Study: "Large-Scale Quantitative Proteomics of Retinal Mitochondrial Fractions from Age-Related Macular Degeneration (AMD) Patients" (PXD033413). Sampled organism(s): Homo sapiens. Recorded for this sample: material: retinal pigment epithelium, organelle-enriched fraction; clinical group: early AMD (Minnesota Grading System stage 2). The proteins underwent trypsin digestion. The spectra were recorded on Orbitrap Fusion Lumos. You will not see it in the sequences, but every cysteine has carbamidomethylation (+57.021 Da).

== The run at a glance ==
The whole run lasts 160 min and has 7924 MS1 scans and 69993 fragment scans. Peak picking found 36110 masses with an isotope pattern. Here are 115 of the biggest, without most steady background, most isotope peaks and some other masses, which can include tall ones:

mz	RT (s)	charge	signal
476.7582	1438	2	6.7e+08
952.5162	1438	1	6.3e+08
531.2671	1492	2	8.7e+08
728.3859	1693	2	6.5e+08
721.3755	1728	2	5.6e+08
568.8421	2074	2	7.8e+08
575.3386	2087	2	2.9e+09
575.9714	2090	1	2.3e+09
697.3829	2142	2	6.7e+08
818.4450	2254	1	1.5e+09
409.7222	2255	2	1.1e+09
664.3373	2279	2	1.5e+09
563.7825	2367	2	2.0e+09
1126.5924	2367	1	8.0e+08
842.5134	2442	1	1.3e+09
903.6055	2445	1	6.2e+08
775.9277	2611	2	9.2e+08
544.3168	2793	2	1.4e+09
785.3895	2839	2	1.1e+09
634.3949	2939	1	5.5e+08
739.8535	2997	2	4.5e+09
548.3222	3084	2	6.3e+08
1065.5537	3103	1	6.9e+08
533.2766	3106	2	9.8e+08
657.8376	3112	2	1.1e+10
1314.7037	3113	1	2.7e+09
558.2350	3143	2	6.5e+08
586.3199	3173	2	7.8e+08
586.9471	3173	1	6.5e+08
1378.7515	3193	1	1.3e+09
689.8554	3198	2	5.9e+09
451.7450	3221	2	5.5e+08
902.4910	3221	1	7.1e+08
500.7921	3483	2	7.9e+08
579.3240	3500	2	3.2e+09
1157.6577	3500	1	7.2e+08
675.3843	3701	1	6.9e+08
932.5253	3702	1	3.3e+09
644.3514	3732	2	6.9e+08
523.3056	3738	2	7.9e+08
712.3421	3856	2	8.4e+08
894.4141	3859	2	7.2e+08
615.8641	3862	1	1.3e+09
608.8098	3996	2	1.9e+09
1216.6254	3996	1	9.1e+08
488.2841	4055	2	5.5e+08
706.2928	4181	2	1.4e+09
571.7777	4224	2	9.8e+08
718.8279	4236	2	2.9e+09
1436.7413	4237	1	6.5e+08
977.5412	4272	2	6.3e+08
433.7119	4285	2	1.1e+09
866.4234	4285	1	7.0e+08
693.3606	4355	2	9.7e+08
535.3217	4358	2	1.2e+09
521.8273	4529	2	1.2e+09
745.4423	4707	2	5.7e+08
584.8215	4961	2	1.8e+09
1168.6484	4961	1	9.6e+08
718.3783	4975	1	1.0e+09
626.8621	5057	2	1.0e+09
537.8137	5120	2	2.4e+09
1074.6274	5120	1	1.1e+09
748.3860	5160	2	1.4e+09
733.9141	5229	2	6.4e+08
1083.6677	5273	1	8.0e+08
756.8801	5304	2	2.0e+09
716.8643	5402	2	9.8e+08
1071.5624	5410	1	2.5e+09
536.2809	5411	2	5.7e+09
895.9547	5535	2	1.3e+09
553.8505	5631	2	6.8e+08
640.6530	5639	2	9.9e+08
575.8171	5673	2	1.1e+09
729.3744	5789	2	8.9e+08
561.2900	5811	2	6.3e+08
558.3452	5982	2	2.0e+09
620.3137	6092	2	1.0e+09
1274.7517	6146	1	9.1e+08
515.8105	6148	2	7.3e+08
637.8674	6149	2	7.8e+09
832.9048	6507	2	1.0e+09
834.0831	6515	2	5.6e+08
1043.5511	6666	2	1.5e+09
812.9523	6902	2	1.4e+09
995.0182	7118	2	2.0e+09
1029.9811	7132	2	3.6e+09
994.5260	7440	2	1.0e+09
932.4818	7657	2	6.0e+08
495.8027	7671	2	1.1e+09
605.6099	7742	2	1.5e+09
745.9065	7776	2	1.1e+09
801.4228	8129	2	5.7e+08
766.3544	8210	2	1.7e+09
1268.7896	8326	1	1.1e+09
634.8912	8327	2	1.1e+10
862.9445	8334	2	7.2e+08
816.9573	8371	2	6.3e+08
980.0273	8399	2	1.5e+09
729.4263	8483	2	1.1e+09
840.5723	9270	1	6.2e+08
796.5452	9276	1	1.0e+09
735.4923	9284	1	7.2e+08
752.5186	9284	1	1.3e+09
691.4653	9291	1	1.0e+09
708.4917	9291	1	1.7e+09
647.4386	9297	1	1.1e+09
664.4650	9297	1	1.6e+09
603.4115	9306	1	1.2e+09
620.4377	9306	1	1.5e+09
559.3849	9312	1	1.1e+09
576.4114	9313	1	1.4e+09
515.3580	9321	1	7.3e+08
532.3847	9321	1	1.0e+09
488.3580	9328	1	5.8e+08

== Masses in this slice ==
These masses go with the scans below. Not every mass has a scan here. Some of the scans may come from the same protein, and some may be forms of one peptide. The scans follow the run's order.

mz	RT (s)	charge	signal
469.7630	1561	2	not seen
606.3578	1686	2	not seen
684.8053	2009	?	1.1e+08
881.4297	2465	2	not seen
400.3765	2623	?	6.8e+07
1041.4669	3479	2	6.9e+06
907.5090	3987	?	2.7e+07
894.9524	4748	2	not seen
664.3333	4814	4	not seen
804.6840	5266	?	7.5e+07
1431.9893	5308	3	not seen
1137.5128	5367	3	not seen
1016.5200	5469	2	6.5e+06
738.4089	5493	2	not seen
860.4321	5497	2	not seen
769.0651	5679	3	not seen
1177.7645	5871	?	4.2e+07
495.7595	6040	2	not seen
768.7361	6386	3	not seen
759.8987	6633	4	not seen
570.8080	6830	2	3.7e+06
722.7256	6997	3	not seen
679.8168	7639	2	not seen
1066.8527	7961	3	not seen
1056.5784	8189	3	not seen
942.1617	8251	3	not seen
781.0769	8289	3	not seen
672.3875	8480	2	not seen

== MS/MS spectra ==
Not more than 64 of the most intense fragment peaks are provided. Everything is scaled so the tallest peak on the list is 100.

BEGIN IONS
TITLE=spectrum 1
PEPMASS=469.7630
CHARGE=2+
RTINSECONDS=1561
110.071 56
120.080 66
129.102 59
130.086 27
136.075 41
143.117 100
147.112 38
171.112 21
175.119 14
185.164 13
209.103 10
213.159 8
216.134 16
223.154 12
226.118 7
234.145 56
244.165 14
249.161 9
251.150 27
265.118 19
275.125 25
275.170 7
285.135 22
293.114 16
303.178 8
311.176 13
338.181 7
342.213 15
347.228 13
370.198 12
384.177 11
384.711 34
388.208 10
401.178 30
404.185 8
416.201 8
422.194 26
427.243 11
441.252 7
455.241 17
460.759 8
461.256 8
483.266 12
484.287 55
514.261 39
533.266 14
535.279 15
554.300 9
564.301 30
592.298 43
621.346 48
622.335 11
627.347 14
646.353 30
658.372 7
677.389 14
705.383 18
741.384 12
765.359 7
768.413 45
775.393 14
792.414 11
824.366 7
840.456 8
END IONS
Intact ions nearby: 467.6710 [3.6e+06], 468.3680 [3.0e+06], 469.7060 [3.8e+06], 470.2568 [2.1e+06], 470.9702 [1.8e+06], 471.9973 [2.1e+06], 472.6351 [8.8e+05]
Labelled peaks: imm H 110.071 | imm F 120.080 | y1-H2O 129.102 | y1-NH3 130.086 | a2 143.117 | y1 147.112 | b2 171.112 | y2-H2O 216.134 | internal-HI-CO 223.154 | y2 234.145 | internal-HI 251.150 | internal-HH 275.125 | internal-FH 285.135 | y5^2+ 311.176 | internal-HIS 338.181 | y3 347.228 | y6^2+ 384.711 | internal-HHI 388.208 | internal-FHH 422.194 | a4 427.243 | y7^2+ 441.252 | b4 455.241 | precursor-H2O^2+ 460.759 | precursor-H2O^2+ 13C 461.256 | y4 484.287 | internal-LFHH 535.279 | a5 564.301 | b5 592.298 | y5 621.346 | a6 677.389 | b6 705.383 | y6 768.413 | b7 792.414
What it could be:
#1 GLFHHISK | confident, 99%
From: Malonyl-CoA decarboxylase, mitochondrial (MLYCD, O95822)

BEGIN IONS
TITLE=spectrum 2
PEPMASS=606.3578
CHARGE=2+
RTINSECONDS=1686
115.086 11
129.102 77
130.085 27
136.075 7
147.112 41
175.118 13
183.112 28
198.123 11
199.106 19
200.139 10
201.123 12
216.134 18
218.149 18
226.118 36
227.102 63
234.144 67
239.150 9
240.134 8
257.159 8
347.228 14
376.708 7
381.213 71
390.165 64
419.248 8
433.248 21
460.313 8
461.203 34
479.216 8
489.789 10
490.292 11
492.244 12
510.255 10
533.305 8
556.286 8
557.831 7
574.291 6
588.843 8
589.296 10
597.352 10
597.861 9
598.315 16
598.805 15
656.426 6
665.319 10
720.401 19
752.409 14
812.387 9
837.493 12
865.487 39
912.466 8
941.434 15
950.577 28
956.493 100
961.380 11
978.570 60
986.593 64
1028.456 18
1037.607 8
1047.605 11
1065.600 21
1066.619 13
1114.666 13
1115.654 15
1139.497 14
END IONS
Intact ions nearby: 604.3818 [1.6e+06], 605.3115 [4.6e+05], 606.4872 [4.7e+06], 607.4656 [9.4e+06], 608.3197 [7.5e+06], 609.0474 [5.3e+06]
Labelled peaks: y1-H2O 129.102 | y1-NH3 130.085 | y1 147.112 | a2 198.123 | y2-H2O 216.134 | b2 226.118 | y2 234.144 | y3 347.228 | b7^2+ 376.708 | b8^2+ 433.248 | y4 460.313 | b9^2+ 489.789 | b9^2+ 13C 490.292 | b10^2+ 533.305 | b5 556.286 | y10^2+ 557.831 | precursor-H2O^2+ 597.352 | y6 656.426 | b7 752.409 | a8 837.493 | b8 865.487 | a9 950.577 | b9 978.570 | y9 986.593 | a10 1037.607 | b10-H2O 1047.605 | b10 1065.600 | y10 1114.666
What it could be:
#1 PQSSRPVLLSK | confident, 99%
From: WD repeat and FYVE domain-containing protein 1 (WDFY1, Q8IWB7)

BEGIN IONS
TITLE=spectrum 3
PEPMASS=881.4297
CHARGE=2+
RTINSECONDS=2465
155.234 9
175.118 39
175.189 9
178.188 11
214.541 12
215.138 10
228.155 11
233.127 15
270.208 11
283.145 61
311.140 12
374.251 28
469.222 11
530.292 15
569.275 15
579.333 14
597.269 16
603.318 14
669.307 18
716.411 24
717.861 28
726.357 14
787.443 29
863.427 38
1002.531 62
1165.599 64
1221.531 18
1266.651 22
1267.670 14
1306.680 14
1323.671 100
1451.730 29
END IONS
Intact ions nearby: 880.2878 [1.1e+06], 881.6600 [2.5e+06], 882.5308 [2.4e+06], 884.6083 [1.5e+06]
Labelled peaks: y1 175.118 | a2 283.145 | b2 311.140 | y3 374.251 | a5 569.275 | b5 597.269 | y5 603.318 | y6 716.411 | y13-NH3^2+ 717.861 | y13^2+ 726.357 | y7 787.443 | y9 1002.531 | y10 1165.599 | y11 1266.651 | y12 1323.671 | y13 1451.730
What it could be:
#1 FYQGTYSQALNDAKR | confident, 99%
From: FAS-associated factor 2 (FAF2, Q96CS3)

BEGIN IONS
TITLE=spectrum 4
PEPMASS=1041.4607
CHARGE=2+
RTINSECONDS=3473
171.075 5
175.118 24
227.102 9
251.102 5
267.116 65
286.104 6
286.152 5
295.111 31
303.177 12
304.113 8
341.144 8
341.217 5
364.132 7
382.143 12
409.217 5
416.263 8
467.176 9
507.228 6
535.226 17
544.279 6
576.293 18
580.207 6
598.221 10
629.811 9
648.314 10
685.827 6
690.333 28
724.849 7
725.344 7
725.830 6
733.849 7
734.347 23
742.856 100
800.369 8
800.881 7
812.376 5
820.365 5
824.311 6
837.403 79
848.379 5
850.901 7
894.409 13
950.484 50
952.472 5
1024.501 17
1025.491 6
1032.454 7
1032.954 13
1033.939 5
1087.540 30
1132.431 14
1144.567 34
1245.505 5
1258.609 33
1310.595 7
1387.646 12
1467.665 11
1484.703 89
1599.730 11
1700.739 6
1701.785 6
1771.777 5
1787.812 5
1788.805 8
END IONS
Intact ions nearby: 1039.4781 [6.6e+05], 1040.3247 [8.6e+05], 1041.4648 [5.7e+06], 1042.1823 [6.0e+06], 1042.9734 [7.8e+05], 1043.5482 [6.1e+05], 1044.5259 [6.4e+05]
Labelled peaks: y1 175.118 | internal-PE 227.102 | internal-YS 251.102 | a2 267.116 | internal-STD-H2O 286.104 | y2-NH3 286.152 | b2 295.111 | y2 303.177 | internal-STD 304.113 | internal-PEN 341.144 | b3-H2O 364.132 | b3 382.143 | y3 416.263 | internal-YSTD 467.176 | internal-PENGH 535.226 | y8^2+ 544.279 | y4 576.293 | b5-H2O 580.207 | b5 598.221 | y10^2+ 629.811 | internal-PENGHI 648.314 | y5 690.333 | y12-H2O^2+ 733.849 | y12-NH3^2+ 734.347 | y12^2+ 742.856 | y13^2+ 800.369 | b7 824.311 | y6 837.403 | y14^2+ 850.901 | y15^2+ 894.409 | y7 950.484 | precursor-H2O^2+ 1032.454 | precursor-NH3^2+ 1032.954 | y8 1087.540 | b10 1132.431 | y9 1144.567 | y10 1258.609 | y11 1387.646 | y12-NH3 1467.665 | y12 1484.703 | y13 1599.730 | y15 1787.812 | y15 13C 1788.805
What it could be:
#1 MYSTDPENGHIFNCIQR | confident, 99%
From: Glutathione S-transferase 3, mitochondrial (MGST3, O14880)

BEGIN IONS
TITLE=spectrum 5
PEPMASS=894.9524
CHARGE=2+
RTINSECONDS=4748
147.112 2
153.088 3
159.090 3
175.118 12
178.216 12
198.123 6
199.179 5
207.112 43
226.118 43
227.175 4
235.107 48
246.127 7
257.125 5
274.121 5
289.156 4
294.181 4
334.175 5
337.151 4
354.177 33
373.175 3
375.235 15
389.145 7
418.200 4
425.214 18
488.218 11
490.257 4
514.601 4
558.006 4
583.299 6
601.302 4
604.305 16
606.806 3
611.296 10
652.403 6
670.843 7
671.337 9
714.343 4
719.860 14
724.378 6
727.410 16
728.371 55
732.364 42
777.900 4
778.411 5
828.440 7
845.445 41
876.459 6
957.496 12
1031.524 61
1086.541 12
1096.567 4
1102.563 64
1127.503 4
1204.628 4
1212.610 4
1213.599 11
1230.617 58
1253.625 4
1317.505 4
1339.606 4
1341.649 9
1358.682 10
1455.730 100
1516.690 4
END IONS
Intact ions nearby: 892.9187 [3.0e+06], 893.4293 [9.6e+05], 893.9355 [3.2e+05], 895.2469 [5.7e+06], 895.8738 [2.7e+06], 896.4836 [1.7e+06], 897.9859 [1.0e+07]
Labelled peaks: imm W 159.090 | y1 175.118 | internal-PQ-CO 198.123 | a2 207.112 | internal-PQ 226.118 | b2 235.107 | internal-QQ 257.125 | b3 334.175 | internal-PQQ 354.177 | y3 375.235 | internal-PQQA 425.214 | y4 490.257 | y5 604.305 | y10-H2O^2+ 606.806 | internal-PQQAW 611.296 | y11-H2O^2+ 670.843 | y11-NH3^2+ 671.337 | y6-H2O 714.343 | y12-NH3^2+ 719.860 | internal-PQQAWI 724.378 | y12^2+ 728.371 | y6 732.364 | y13^2+ 777.900 | y7 845.445 | y8 1031.524 | y9 1102.563 | y10-H2O 1212.610 | y10-NH3 1213.599 | y10 1230.617 | y11-NH3 1341.649 | y11 1358.682 | y12 1455.730
What it could be:
#1 AYVPQQAWIQNDSLR | confident, 99%
From: Multidrug resistance-associated protein 1 (ABCC1, P33527)

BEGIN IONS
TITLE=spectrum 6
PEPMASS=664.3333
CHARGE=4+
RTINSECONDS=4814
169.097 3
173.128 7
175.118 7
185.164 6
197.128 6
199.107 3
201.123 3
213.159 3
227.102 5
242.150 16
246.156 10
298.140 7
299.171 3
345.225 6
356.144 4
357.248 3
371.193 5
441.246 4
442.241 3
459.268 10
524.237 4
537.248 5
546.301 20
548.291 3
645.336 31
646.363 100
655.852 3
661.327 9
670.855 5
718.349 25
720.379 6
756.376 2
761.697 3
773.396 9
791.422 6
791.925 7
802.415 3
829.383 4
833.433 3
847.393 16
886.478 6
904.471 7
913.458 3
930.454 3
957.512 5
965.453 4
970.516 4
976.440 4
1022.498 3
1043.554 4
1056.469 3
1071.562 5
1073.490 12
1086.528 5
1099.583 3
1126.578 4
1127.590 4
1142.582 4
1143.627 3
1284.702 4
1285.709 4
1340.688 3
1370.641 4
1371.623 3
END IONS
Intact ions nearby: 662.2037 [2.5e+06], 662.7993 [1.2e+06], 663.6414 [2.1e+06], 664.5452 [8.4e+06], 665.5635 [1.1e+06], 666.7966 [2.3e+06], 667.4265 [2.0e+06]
Labelled peaks: y1 175.118 | b3 242.150 | y2 246.156 | internal-PAE 298.140 | y3 345.225 | internal-EPE 356.144 | internal-LQE 371.193 | y4-NH3 442.241 | y4 459.268 | internal-PAEPE 524.237 | y10^2+ 537.248 | y5 546.301 | y6 661.327 | y7 718.349 | b15^2+ 791.422 | b15^2+ 13C 791.925 | y8-H2O 829.383 | y8 847.393 | b17^2+ 904.471 | y18^2+ 965.453 | y9 976.440 | y10-NH3 1056.469 | y10 1073.490 | y20^2+ 1086.528 | b12 1284.702 | b12 13C 1285.709 | y13 1370.641
What it could be:
#1 AAVLQELATHLHPAEPEEGDSNVAR | confident, 99%
From: Protein LRATD2 (LRATD2, Q96KN1)
Likely also present: AALNALQPPEFR [z=2] - b5 441.246 | y5 645.336 | y6 773.396 | y7 886.478 | y8 957.512 | y9 1071.562

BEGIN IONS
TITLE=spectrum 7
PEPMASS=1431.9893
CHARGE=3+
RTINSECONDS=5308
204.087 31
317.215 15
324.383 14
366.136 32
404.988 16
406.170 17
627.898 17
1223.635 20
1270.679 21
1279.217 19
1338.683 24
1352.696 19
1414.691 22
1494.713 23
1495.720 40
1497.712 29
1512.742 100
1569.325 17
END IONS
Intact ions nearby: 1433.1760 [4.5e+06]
Labelled peaks: -
What it could be: no reliable match

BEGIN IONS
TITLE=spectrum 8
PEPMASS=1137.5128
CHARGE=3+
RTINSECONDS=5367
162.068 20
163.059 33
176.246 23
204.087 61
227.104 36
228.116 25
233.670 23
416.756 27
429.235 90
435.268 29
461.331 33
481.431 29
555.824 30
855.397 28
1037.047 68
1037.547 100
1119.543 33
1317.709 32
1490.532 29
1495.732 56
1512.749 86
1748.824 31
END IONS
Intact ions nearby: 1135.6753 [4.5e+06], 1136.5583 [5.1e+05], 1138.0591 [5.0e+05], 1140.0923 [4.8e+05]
Labelled peaks: -
What it could be: no confident match

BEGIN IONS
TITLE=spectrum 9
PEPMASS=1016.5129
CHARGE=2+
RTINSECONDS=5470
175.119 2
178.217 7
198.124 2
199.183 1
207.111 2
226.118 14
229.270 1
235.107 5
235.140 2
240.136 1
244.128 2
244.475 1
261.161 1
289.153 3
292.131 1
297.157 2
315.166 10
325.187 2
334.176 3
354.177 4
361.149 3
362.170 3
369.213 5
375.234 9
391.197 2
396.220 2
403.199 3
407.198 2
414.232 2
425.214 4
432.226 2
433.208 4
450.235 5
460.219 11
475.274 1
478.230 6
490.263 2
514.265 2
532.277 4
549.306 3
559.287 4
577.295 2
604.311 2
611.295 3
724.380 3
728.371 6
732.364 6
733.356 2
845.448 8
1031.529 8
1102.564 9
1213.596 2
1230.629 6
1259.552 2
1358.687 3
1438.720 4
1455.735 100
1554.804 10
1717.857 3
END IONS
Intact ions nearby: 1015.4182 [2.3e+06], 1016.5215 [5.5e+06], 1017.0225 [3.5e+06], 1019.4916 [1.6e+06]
Compared with scan 5, the neutral mass is about 243.12 Da heavier. The peaks in common include that scan's y6, y7, y8, y9, y10, y11, y12 and y12^2+. Shifted by that mass: that scan's b2 to 478.230 (b5 here), b3 to 577.295 (b6 here).
Labelled peaks: y1 175.119 | internal-AY-CO 207.111 | b3-H2O 226.118 | internal-AY 235.107 | b3 244.128 | b4-H2O 297.157 | b4 315.166 | internal-VPQ 325.187 | internal-VAY 334.176 | internal-PQQ 354.177 | y3 375.234 | internal-PQQA 425.214 | a5 450.235 | b5-H2O 460.219 | b5 478.230 | y4 490.263 | a6 549.306 | b6-H2O 559.287 | b6 577.295 | y5 604.311 | internal-PQQAW 611.295 | internal-PQQAWI 724.380 | y12^2+ 728.371 | y6 732.364 | y7 845.448 | y8 1031.529 | y9 1102.564 | y10-NH3 1213.596 | y10 1230.629 | y11 1358.687 | y12-NH3 1438.720 | y12 1455.735 | y13 1554.804 | y14 1717.857
What it could be:
#1 GSVAYVPQQAWIQNDSLR | confident, 99%
From: Multidrug resistance-associated protein 1 (ABCC1, P33527)

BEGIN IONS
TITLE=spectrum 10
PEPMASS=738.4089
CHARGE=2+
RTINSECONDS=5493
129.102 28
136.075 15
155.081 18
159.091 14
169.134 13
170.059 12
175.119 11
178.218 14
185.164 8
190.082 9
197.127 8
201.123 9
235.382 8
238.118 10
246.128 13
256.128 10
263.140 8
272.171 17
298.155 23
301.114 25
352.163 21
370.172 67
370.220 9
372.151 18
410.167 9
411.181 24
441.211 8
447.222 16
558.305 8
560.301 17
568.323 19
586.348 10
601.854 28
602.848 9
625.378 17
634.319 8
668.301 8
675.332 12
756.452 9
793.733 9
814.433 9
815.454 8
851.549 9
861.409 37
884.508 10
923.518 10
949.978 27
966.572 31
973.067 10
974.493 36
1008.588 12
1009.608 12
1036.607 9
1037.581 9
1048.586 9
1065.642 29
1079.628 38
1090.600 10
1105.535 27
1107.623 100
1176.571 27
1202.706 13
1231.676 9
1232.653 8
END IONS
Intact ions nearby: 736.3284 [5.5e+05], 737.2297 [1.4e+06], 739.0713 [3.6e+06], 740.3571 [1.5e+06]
Labelled peaks: y1 175.119 | a2 246.128 | b3 411.181 | y10^2+ 601.854 | y5 625.378 | y7 851.549 | y8 966.572 | y9 1065.642 | y10 1202.706
What it could be:
#1 CLHVDLLHSILR | confident, 99%
From: Multidrug resistance-associated protein 1 (ABCC1, P33527)
Likely also present: DGQAMLWDLNEGK [z=2] - b3 301.114 | b4 372.151 | y4 447.222 | y5 560.301 | y6 675.332 | y7 861.409 | y8 974.493 | y9 1105.535 | y10 1176.571

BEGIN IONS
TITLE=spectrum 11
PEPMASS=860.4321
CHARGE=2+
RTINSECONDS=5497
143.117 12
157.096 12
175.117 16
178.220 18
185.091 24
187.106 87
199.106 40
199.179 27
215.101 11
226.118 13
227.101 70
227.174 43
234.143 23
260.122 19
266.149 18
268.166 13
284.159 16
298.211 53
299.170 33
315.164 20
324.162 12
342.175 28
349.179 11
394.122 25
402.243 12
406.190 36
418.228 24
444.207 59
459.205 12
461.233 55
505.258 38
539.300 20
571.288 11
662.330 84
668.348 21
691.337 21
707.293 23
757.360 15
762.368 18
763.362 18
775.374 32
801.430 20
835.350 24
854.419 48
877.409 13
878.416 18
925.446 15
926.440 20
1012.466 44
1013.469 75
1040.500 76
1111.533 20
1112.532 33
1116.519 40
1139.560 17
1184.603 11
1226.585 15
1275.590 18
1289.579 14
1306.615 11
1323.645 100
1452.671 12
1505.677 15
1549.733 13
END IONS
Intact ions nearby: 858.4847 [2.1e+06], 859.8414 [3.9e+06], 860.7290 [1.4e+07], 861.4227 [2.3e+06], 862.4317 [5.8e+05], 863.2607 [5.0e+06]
Labelled peaks: a2 143.117 | y1 175.117 | internal-PSV-H2O 266.149 | b3 268.166 | internal-PSV 284.159 | y4 402.243 | y5 539.300 | y11^2+ 662.330 | y6 668.348 | y13^2+ 775.374 | y7 854.419 | y8 1040.500 | y9 1139.560 | y10 1226.585 | y11-NH3 1306.615 | y11 1323.645 | y12 1452.671 | y13 1549.733
What it could be:
#1 GLPEPSVWWEHAGVR | confident, 99%
From: Inactive tyrosine-protein kinase 7 (PTK7, Q13308)
Likely also present: GTEFAESADAALQGDPALQDAGDSSR [z=3] - y3 349.179 | y7 707.293 | y8 835.350 | y11 1116.519

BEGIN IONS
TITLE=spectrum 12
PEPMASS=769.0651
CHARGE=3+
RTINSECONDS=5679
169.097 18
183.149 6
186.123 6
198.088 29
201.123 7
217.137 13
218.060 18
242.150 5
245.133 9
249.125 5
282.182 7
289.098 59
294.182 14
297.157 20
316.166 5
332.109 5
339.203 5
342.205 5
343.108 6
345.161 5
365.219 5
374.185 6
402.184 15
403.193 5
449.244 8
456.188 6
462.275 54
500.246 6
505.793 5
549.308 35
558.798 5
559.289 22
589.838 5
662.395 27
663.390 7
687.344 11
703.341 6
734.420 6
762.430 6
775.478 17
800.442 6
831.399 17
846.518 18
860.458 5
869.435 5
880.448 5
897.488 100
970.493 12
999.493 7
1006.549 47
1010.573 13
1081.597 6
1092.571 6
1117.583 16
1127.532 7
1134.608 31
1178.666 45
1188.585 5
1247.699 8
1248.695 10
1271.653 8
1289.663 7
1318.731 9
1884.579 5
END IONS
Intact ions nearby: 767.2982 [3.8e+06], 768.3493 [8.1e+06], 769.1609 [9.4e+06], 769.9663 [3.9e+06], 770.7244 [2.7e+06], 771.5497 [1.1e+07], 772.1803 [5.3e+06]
Labelled peaks: a2 217.137 | b2 245.133 | internal-PAL 282.182 | internal-QPA 297.157 | y3-NH3 316.166 | internal-PIQ 339.203 | y8^2+ 449.244 | y9^2+ 505.793 | y5 559.289 | y11^2+ 589.838 | y6 687.344 | b6 703.341 | y7 800.442 | b7 831.399 | y8-NH3 880.448 | y8 897.488 | b9 999.493 | y9 1010.573 | y10 1081.597 | b10 1127.532 | y11 1178.666
What it could be:
#1 MLISEEQPAQPALPIQPEGTR | confident, 99%
From: Type 2 phosphatidylinositol 4,5-bisphosphate 4-phosphatase (PIP4P2, Q8N4L2)

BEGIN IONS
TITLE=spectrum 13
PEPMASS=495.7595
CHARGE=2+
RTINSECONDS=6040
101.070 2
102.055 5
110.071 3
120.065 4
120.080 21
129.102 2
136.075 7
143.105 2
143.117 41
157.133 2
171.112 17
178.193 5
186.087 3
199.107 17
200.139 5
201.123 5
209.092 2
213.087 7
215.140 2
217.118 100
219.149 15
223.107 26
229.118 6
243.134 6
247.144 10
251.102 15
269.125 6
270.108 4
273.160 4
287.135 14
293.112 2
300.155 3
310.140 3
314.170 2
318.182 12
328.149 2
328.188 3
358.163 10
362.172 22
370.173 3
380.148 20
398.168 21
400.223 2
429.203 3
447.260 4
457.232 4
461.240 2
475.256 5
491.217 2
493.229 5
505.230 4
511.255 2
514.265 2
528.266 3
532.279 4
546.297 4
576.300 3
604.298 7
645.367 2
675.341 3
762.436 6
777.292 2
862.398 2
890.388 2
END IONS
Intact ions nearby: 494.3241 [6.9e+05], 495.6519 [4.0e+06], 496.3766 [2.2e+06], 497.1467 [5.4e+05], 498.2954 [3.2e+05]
Labelled peaks: y1-H2O 102.055 | y1 120.065 | imm F 120.080 | a2 143.117 | b2 171.112 | y2-H2O 199.107 | internal-DL-CO 201.123 | internal-LE-CO 215.140 | y2 217.118 | internal-VF-CO 219.149 | internal-DL 229.118 | internal-LE 243.134 | internal-VF 247.144 | b3 318.182 | y3-H2O 328.149 | internal-VDL 328.188 | internal-DLE 358.163 | internal-FVD 362.172 | internal-VDLE 457.232 | internal-VFVD 461.240 | internal-FVDL 475.256 | b5-H2O 514.265 | b5 532.279 | b6 645.367
What it could be:
#1 AVFVDLEPT | confident, 99%
From: Tubulin alpha-1A chain (TUBA1A, Q71U36) (or a close relative)

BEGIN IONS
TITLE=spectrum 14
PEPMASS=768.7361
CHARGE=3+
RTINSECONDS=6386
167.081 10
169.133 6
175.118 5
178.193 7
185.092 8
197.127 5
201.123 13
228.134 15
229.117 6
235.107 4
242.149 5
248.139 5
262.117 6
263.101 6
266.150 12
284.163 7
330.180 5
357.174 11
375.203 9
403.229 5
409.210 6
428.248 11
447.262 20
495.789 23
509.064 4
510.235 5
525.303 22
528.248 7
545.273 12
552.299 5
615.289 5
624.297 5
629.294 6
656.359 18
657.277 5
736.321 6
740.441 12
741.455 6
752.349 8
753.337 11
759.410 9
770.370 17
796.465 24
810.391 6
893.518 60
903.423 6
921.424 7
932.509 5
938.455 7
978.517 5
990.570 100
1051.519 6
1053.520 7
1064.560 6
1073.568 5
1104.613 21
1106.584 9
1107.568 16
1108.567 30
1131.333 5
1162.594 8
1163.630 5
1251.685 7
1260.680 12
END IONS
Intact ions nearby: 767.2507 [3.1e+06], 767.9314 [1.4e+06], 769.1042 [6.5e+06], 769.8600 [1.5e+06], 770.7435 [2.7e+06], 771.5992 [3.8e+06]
Labelled peaks: internal-PS-H2O 167.081 | internal-VP-CO 169.133 | internal-PS 185.092 | internal-VP 197.127 | b2 228.134 | y2-NH3 229.117 | internal-LQ 242.149 | internal-FN 262.117 | b3 357.174 | y8^2+ 447.262 | y9^2+ 495.789 | internal-PSVFN 545.273 | b7-H2O 752.349 | b7-NH3 753.337 | y14-NH3^2+ 759.410 | b7 770.370 | y7 796.465 | y8 893.518 | y9 990.570 | b10 1053.520 | y10 1104.613 | y11 1251.685
What it could be:
#1 LNEQEGVPSVFNPPPSRPLQV | fairly confident, 90%
From: FAS-associated factor 2 (FAF2, Q96CS3)

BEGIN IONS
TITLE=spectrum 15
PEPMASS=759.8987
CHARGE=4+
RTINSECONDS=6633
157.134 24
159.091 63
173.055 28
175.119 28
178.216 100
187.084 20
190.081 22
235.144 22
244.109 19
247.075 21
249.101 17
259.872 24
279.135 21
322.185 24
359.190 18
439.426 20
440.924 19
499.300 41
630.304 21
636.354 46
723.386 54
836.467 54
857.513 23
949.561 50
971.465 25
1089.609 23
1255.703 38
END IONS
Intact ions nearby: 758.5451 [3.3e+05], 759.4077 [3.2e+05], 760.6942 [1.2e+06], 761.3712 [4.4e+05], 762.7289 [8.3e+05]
Labelled peaks: a2 157.134 | imm W 159.091 | y1 175.119 | b3 322.185 | y5 499.300 | y6 636.354 | y7 723.386 | y8 836.467 | y9 949.561
What it could be:
#1 LAHQSWALLHEESPLNNFLLSHGPGIR | fairly confident, 90%
From: GDP-fucose protein O-fucosyltransferase 4 (FUT11, Q495W5)

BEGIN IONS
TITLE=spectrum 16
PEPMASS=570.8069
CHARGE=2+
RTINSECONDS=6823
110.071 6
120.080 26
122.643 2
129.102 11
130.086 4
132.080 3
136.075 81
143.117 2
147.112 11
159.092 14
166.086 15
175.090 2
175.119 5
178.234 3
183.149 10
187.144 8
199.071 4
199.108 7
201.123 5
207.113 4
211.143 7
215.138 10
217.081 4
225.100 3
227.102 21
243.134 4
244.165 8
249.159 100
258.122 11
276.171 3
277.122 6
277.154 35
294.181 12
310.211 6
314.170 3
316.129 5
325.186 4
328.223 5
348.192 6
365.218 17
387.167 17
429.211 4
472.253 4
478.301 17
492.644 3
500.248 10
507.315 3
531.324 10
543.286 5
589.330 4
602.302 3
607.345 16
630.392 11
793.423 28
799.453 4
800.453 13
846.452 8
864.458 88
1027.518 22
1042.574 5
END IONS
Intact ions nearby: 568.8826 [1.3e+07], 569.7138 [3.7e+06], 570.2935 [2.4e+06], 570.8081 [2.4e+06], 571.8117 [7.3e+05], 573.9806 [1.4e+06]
Labelled peaks: imm F 120.080 | y1-H2O 129.102 | y1-NH3 130.086 | imm Y 136.075 | y1 147.112 | imm W 159.092 | internal-EL-CO 215.138 | internal-EL 243.134 | a2 249.159 | internal-AW 258.122 | y2-H2O 276.171 | b2 277.154 | y2 294.181 | internal-ELA 314.170 | internal-WE 316.129 | b3 348.192 | y3 365.218 | internal-AWE 387.167 | internal-WEL 429.211 | y4 478.301 | internal-AWEL 500.248 | y5-H2O 589.330 | y5 607.345 | y6 793.423 | y7-H2O 846.452 | y7 864.458 | y8 1027.518
What it could be:
#1 LYAWELAFK | confident, 99%
From: Multidrug resistance-associated protein 1 (ABCC1, P33527)

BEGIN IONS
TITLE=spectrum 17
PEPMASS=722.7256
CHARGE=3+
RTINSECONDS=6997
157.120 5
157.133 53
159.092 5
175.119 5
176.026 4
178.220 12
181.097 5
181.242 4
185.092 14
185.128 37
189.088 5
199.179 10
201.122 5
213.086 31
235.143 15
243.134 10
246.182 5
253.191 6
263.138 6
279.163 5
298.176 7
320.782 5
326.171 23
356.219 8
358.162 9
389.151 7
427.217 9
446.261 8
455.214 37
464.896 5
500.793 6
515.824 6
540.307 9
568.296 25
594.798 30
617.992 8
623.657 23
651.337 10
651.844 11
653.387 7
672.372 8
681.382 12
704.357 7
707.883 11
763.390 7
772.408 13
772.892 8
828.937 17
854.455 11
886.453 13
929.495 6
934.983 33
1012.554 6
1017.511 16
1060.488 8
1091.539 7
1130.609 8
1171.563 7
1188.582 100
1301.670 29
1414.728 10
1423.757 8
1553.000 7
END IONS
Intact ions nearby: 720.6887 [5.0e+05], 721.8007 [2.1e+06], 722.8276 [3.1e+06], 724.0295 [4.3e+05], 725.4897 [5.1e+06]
Labelled peaks: a2 157.133 | internal-PS 185.092 | b2 185.128 | internal-PD 213.086 | internal-LE 243.134 | internal-LPS 298.176 | internal-LPD 326.171 | internal-LEI 356.219 | internal-DLE 358.162 | y4 446.261 | internal-PDLE 455.214 | internal-PDLEI 568.296 | y11^2+ 594.798 | y17^3+ 623.657 | y12^2+ 651.337 | y12^2+ 13C 651.844 | internal-PDLEIL 681.382 | y13^2+ 707.883 | y14-H2O^2+ 763.390 | y14^2+ 772.408 | y15^2+ 828.937 | y16^2+ 886.453 | y17^2+ 934.983 | y10 1091.539 | y11-NH3 1171.563 | y11 1188.582 | y12 1301.670 | y13 1414.728
What it could be:
#1 ALLPDLEILPSGDRTEIGEK | confident, 99%
From: Multidrug resistance-associated protein 1 (ABCC1, P33527)

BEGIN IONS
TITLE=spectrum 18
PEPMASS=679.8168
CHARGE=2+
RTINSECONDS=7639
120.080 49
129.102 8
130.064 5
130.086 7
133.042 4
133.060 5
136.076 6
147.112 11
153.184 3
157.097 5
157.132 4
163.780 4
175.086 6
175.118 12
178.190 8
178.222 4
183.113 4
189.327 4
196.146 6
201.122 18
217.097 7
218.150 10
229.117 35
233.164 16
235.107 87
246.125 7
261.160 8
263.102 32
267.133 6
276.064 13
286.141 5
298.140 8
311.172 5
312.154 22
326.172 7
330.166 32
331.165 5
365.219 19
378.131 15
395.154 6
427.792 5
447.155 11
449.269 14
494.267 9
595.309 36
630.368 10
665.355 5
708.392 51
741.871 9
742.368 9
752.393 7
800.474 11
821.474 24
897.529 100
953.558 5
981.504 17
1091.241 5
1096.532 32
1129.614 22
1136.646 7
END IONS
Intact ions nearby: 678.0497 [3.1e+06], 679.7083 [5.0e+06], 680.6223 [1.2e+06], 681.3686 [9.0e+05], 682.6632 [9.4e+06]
Labelled peaks: imm F 120.080 | y1-H2O 129.102 | y1-NH3 130.086 | imm C(cam) 133.042 | y1 147.112 | y2-NH3 201.122 | y2 218.150 | a2 235.107 | b2 263.102 | internal-DC 276.064 | y3 365.219 | b3 378.131 | y5 595.309 | y6 708.392 | y7 821.474 | y8 981.504 | y9 1096.532
What it could be:
#1 DFDCIITEFAK | confident, 99%
From: Leucine-rich glioma-inactivated protein 1 (LGI1, O95970)
Likely also present: VETMPGLGWVLR [z=2] - y1 175.118 | b2 229.117 | b3 330.166 | y5 630.368 | y7 800.474 | y8 897.529 | y10 1129.614

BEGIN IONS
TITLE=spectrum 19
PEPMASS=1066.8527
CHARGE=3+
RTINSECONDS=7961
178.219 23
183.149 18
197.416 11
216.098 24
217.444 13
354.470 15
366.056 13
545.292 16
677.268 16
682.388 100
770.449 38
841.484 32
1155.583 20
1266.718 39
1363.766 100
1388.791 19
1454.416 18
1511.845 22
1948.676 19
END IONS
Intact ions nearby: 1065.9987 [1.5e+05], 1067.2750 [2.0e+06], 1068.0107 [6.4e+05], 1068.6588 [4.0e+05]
Labelled peaks: b2 216.098 | internal-PAGYQC 677.268 | y14^2+ 682.388 | y8 770.449 | y9 841.484 | y13 1266.718 | y14 1363.766
What it could be:
#1 NTAPAGYQCPSCNGPIFPPTNLAGPVASALR | tentative, 60%
From: Zinc finger protein-like 1 (ZFPL1, O95159), if the peptide is right

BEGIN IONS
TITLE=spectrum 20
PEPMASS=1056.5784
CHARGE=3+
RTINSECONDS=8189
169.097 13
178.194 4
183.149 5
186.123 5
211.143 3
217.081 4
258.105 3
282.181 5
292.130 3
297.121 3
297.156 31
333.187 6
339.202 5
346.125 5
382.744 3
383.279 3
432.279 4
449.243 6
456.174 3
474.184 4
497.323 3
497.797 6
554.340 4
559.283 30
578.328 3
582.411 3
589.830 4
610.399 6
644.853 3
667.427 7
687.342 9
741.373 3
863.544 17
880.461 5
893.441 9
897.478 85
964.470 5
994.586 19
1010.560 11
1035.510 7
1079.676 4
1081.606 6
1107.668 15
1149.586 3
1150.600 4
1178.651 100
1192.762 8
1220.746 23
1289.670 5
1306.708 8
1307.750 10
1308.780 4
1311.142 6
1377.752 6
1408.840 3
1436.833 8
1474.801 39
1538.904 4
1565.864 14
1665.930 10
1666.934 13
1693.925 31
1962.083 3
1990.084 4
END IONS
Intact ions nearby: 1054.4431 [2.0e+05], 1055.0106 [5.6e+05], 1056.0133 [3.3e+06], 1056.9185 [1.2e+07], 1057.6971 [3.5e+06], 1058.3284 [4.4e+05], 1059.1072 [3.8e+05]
Compared with scan 12, the neutral mass is about 862.54 Da heavier. The peaks in common include scan 12's y5, y6, y8, y8^2+, y9, y10, y11 and y11^2+. Shifted by that mass: that scan's b2 to 1107.668 (b10 here), b6 to 1565.864 (b14 here), b7 to 1693.925 (b15 here), b10 to 1990.084 (b18 here).
Labelled peaks: internal-PA 169.097 | internal-LP-CO 183.149 | internal-LP 211.143 | internal-SE 217.081 | internal-PAL 282.181 | internal-QPA 297.156 | y3 333.187 | internal-PIQ 339.202 | internal-SEE 346.125 | b7^2+ 382.744 | b3 383.279 | b8^2+ 432.279 | y8^2+ 449.243 | internal-SEEQ 474.184 | b4 497.323 | b9^2+ 497.797 | b10^2+ 554.340 | y5 559.283 | internal-PAQPAL 578.328 | a5 582.411 | y11^2+ 589.830 | b5 610.399 | y12-H2O^2+ 644.853 | b6 667.427 | y6 687.342 | b8 863.544 | y8-NH3 880.461 | y8 897.478 | b9 994.586 | y9 1010.560 | a10 1079.676 | y10 1081.606 | b10 1107.668 | y11 1178.651 | a11 1192.762 | b11 1220.746 | y12-NH3 1289.670 | y12 1306.708 | y13 1377.752 | a13 1408.840 | b13 1436.833 | y14 1474.801 | b14 1565.864 | a15 1665.930 | a15 13C 1666.934 | b15 1693.925 | a18 1962.083 | b18 1990.084
What it could be:
#1 RIINLGPVMLISEEQPAQPALPIQPEGTR | confident, 99%
From: Type 2 phosphatidylinositol 4,5-bisphosphate 4-phosphatase (PIP4P2, Q8N4L2)

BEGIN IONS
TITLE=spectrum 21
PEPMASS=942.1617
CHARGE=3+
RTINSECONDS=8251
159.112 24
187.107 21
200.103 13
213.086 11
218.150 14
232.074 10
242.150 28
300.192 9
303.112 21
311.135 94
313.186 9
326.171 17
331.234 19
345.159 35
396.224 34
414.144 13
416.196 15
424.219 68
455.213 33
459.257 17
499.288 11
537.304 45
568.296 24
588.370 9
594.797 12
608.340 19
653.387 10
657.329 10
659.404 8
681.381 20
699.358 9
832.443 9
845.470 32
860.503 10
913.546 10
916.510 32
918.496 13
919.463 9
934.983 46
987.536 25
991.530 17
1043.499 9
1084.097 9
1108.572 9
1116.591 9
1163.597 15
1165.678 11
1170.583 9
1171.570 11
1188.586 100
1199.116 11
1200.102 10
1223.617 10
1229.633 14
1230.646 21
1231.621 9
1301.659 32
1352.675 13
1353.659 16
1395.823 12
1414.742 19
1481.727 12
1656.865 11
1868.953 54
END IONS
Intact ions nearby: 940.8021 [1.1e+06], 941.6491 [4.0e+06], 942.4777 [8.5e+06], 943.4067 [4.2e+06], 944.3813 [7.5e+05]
Compared with scan 17, this peptide measures about 658.31 Da heavier. Shared peaks include scan 17's y11, y11^2+, y12, y13 and y17^2+.
Labelled peaks: a2 159.112 | b2 187.107 | b3 300.192 | internal-ACA 303.112 | internal-IQA 313.186 | internal-LPD 326.171 | internal-CAL 345.159 | internal-ACAL 416.196 | internal-PDLE 455.213 | b5 499.288 | internal-PDLEI 568.296 | y11^2+ 594.797 | internal-PDLEIL 681.381 | y13-NH3^2+ 699.358 | y7 832.443 | y17^2+ 934.983 | y18^2+ 991.530 | b21-H2O^2+ 1116.591 | y21^2+ 1163.597 | y11-H2O 1170.583 | y11-NH3 1171.570 | y11 1188.586 | y22^2+ 1199.116 | y12 1301.659 | y13 1414.742 | y15 1656.865 | y17 1868.953
What it could be:
#1 SVIQACALLPDLEILPSGDRTEIGEK | fairly confident, 90%
From: Multidrug resistance-associated protein 1 (ABCC1, P33527)

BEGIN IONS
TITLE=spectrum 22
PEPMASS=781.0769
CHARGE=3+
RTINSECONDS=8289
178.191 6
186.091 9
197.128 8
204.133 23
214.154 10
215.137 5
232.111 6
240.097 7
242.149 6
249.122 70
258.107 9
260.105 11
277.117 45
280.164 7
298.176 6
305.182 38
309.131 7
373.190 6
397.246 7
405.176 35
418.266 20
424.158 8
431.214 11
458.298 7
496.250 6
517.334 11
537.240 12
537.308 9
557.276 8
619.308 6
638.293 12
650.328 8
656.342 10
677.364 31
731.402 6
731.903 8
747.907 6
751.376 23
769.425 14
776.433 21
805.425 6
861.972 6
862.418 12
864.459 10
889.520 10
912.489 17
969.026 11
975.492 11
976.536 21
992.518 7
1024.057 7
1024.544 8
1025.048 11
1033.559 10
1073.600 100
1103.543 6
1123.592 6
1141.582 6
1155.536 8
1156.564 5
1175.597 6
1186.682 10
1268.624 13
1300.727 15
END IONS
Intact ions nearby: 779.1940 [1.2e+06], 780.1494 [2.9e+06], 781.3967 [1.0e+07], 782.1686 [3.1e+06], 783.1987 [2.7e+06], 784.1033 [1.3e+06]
Labelled peaks: internal-LT-H2O 197.128 | y2 204.133 | internal-QL-CO 214.154 | internal-LT 215.137 | internal-VC-CO 232.111 | internal-EQ-H2O 240.097 | internal-QL 242.149 | a2 249.122 | internal-EQ 258.107 | internal-VC 260.105 | b2 277.117 | internal-LPS-H2O 280.164 | internal-LPS 298.176 | y3 305.182 | internal-GHN 309.131 | internal-LVC 373.190 | internal-PSLV 397.246 | b3 405.176 | y4 418.266 | internal-DGHN 424.158 | y5 517.334 | y10^2+ 537.308 | internal-PSLVC 557.276 | b5 619.308 | internal-PSLVCV 656.342 | y6 677.364 | y14^2+ 747.907 | y7 776.433 | y15^2+ 805.425 | y16^2+ 861.972 | y8 889.520 | y17^2+ 912.489 | y18^2+ 969.026 | y19-H2O^2+ 1024.057 | y19-NH3^2+ 1024.544 | y19-NH3^2+ 13C 1025.048 | y10 1073.600 | b10 1155.536 | y11 1186.682 | b11 1268.624 | y12 1300.727
What it could be:
#1 FEQLTLDGHNLPSLVCVITGK | confident, 99%
From: Chitobiosyldiphosphodolichol beta-mannosyltransferase (ALG1, Q9BT22)

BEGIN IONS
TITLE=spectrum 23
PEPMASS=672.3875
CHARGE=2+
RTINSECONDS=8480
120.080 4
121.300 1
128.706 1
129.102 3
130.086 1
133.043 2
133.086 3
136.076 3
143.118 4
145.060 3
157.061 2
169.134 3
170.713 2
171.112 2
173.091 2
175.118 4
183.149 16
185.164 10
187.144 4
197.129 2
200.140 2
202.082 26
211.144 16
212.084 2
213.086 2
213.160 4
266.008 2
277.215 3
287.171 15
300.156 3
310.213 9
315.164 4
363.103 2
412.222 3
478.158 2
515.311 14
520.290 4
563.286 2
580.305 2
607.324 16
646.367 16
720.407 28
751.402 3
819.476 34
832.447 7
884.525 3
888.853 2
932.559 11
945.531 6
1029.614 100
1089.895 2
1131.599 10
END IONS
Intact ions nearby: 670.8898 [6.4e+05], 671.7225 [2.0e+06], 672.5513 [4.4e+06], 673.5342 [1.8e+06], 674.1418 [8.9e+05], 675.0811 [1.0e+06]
Labelled peaks: internal-GL-CO 143.118 | b2 145.060 | internal-GL 171.112 | y1 175.118 | internal-LP-CO 183.149 | internal-LV-CO 185.164 | b3 202.082 | internal-LP 211.144 | internal-LV 213.160 | a4 287.171 | internal-PLV 310.213 | b4 315.164 | b5 412.222 | y9^2+ 515.311 | y4 520.290 | y5 607.324 | y6 720.407 | y7 819.476 | y8 932.559 | y9 1029.614
What it could be:
#1 SGGLPLVLSMLTR | confident, 99%
From: Ubiquitin carboxyl-terminal hydrolase 9X (USP9X, Q93008)

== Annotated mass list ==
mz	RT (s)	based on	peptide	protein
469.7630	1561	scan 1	GLFHHISK	MLYCD
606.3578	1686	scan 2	PQSSRPVLLSK	WDFY1
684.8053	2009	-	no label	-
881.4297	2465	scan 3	FYQGTYSQALNDAKR	FAF2
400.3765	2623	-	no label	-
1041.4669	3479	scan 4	MYSTDPENGHIFNCIQR	MGST3
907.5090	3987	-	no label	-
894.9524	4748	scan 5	AYVPQQAWIQNDSLR	ABCC1
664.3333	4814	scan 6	AAVLQELATHLHPAEPEEGDSNVAR	LRATD2
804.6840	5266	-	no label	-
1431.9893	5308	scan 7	no label	-
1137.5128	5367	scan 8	no label	-
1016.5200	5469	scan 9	GSVAYVPQQAWIQNDSLR	ABCC1
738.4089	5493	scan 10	CLHVDLLHSILR	ABCC1
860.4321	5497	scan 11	GLPEPSVWWEHAGVR	PTK7
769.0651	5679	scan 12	MLISEEQPAQPALPIQPEGTR	PIP4P2
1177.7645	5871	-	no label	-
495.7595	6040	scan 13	AVFVDLEPT	TUBA1A (or a close relative)
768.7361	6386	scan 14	LNEQEGVPSVFNPPPSRPLQV	FAF2
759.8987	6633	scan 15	LAHQSWALLHEESPLNNFLLSHGPGIR	FUT11
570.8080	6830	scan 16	LYAWELAFK	ABCC1
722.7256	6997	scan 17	ALLPDLEILPSGDRTEIGEK	ABCC1
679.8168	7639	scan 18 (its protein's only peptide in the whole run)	DFDCIITEFAK	LGI1 (rests on one peptide)
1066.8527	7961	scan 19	NTAPAGYQCPSCNGPIFPPTNLAGPVASALR (uncertain)	ZFPL1, if the peptide is right
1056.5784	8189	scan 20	RIINLGPVMLISEEQPAQPALPIQPEGTR	PIP4P2
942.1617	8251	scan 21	SVIQACALLPDLEILPSGDRTEIGEK	ABCC1
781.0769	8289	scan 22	FEQLTLDGHNLPSLVCVITGK	ALG1
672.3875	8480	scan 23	SGGLPLVLSMLTR	USP9X

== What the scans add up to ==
- Scans 3 and 14: 2 peptides of FAS-associated factor 2 (FAF2, Q96CS3). These scans cover residues 51-71 and 154-168 of its 445 residues.
- Scans 5, 9, 10, 16, 17 and 21: 6 peptides of Multidrug resistance-associated protein 1 (ABCC1, P33527). These scans cover residues 517-525, 706-723, 739-764 and 1047-1058 of its 1531 residues.
- Scans 12 and 20: 2 peptides of Type 2 phosphatidylinositol 4,5-bisphosphate 4-phosphatase (PIP4P2, Q8N4L2). These scans cover residues 123-151 of its 257 residues.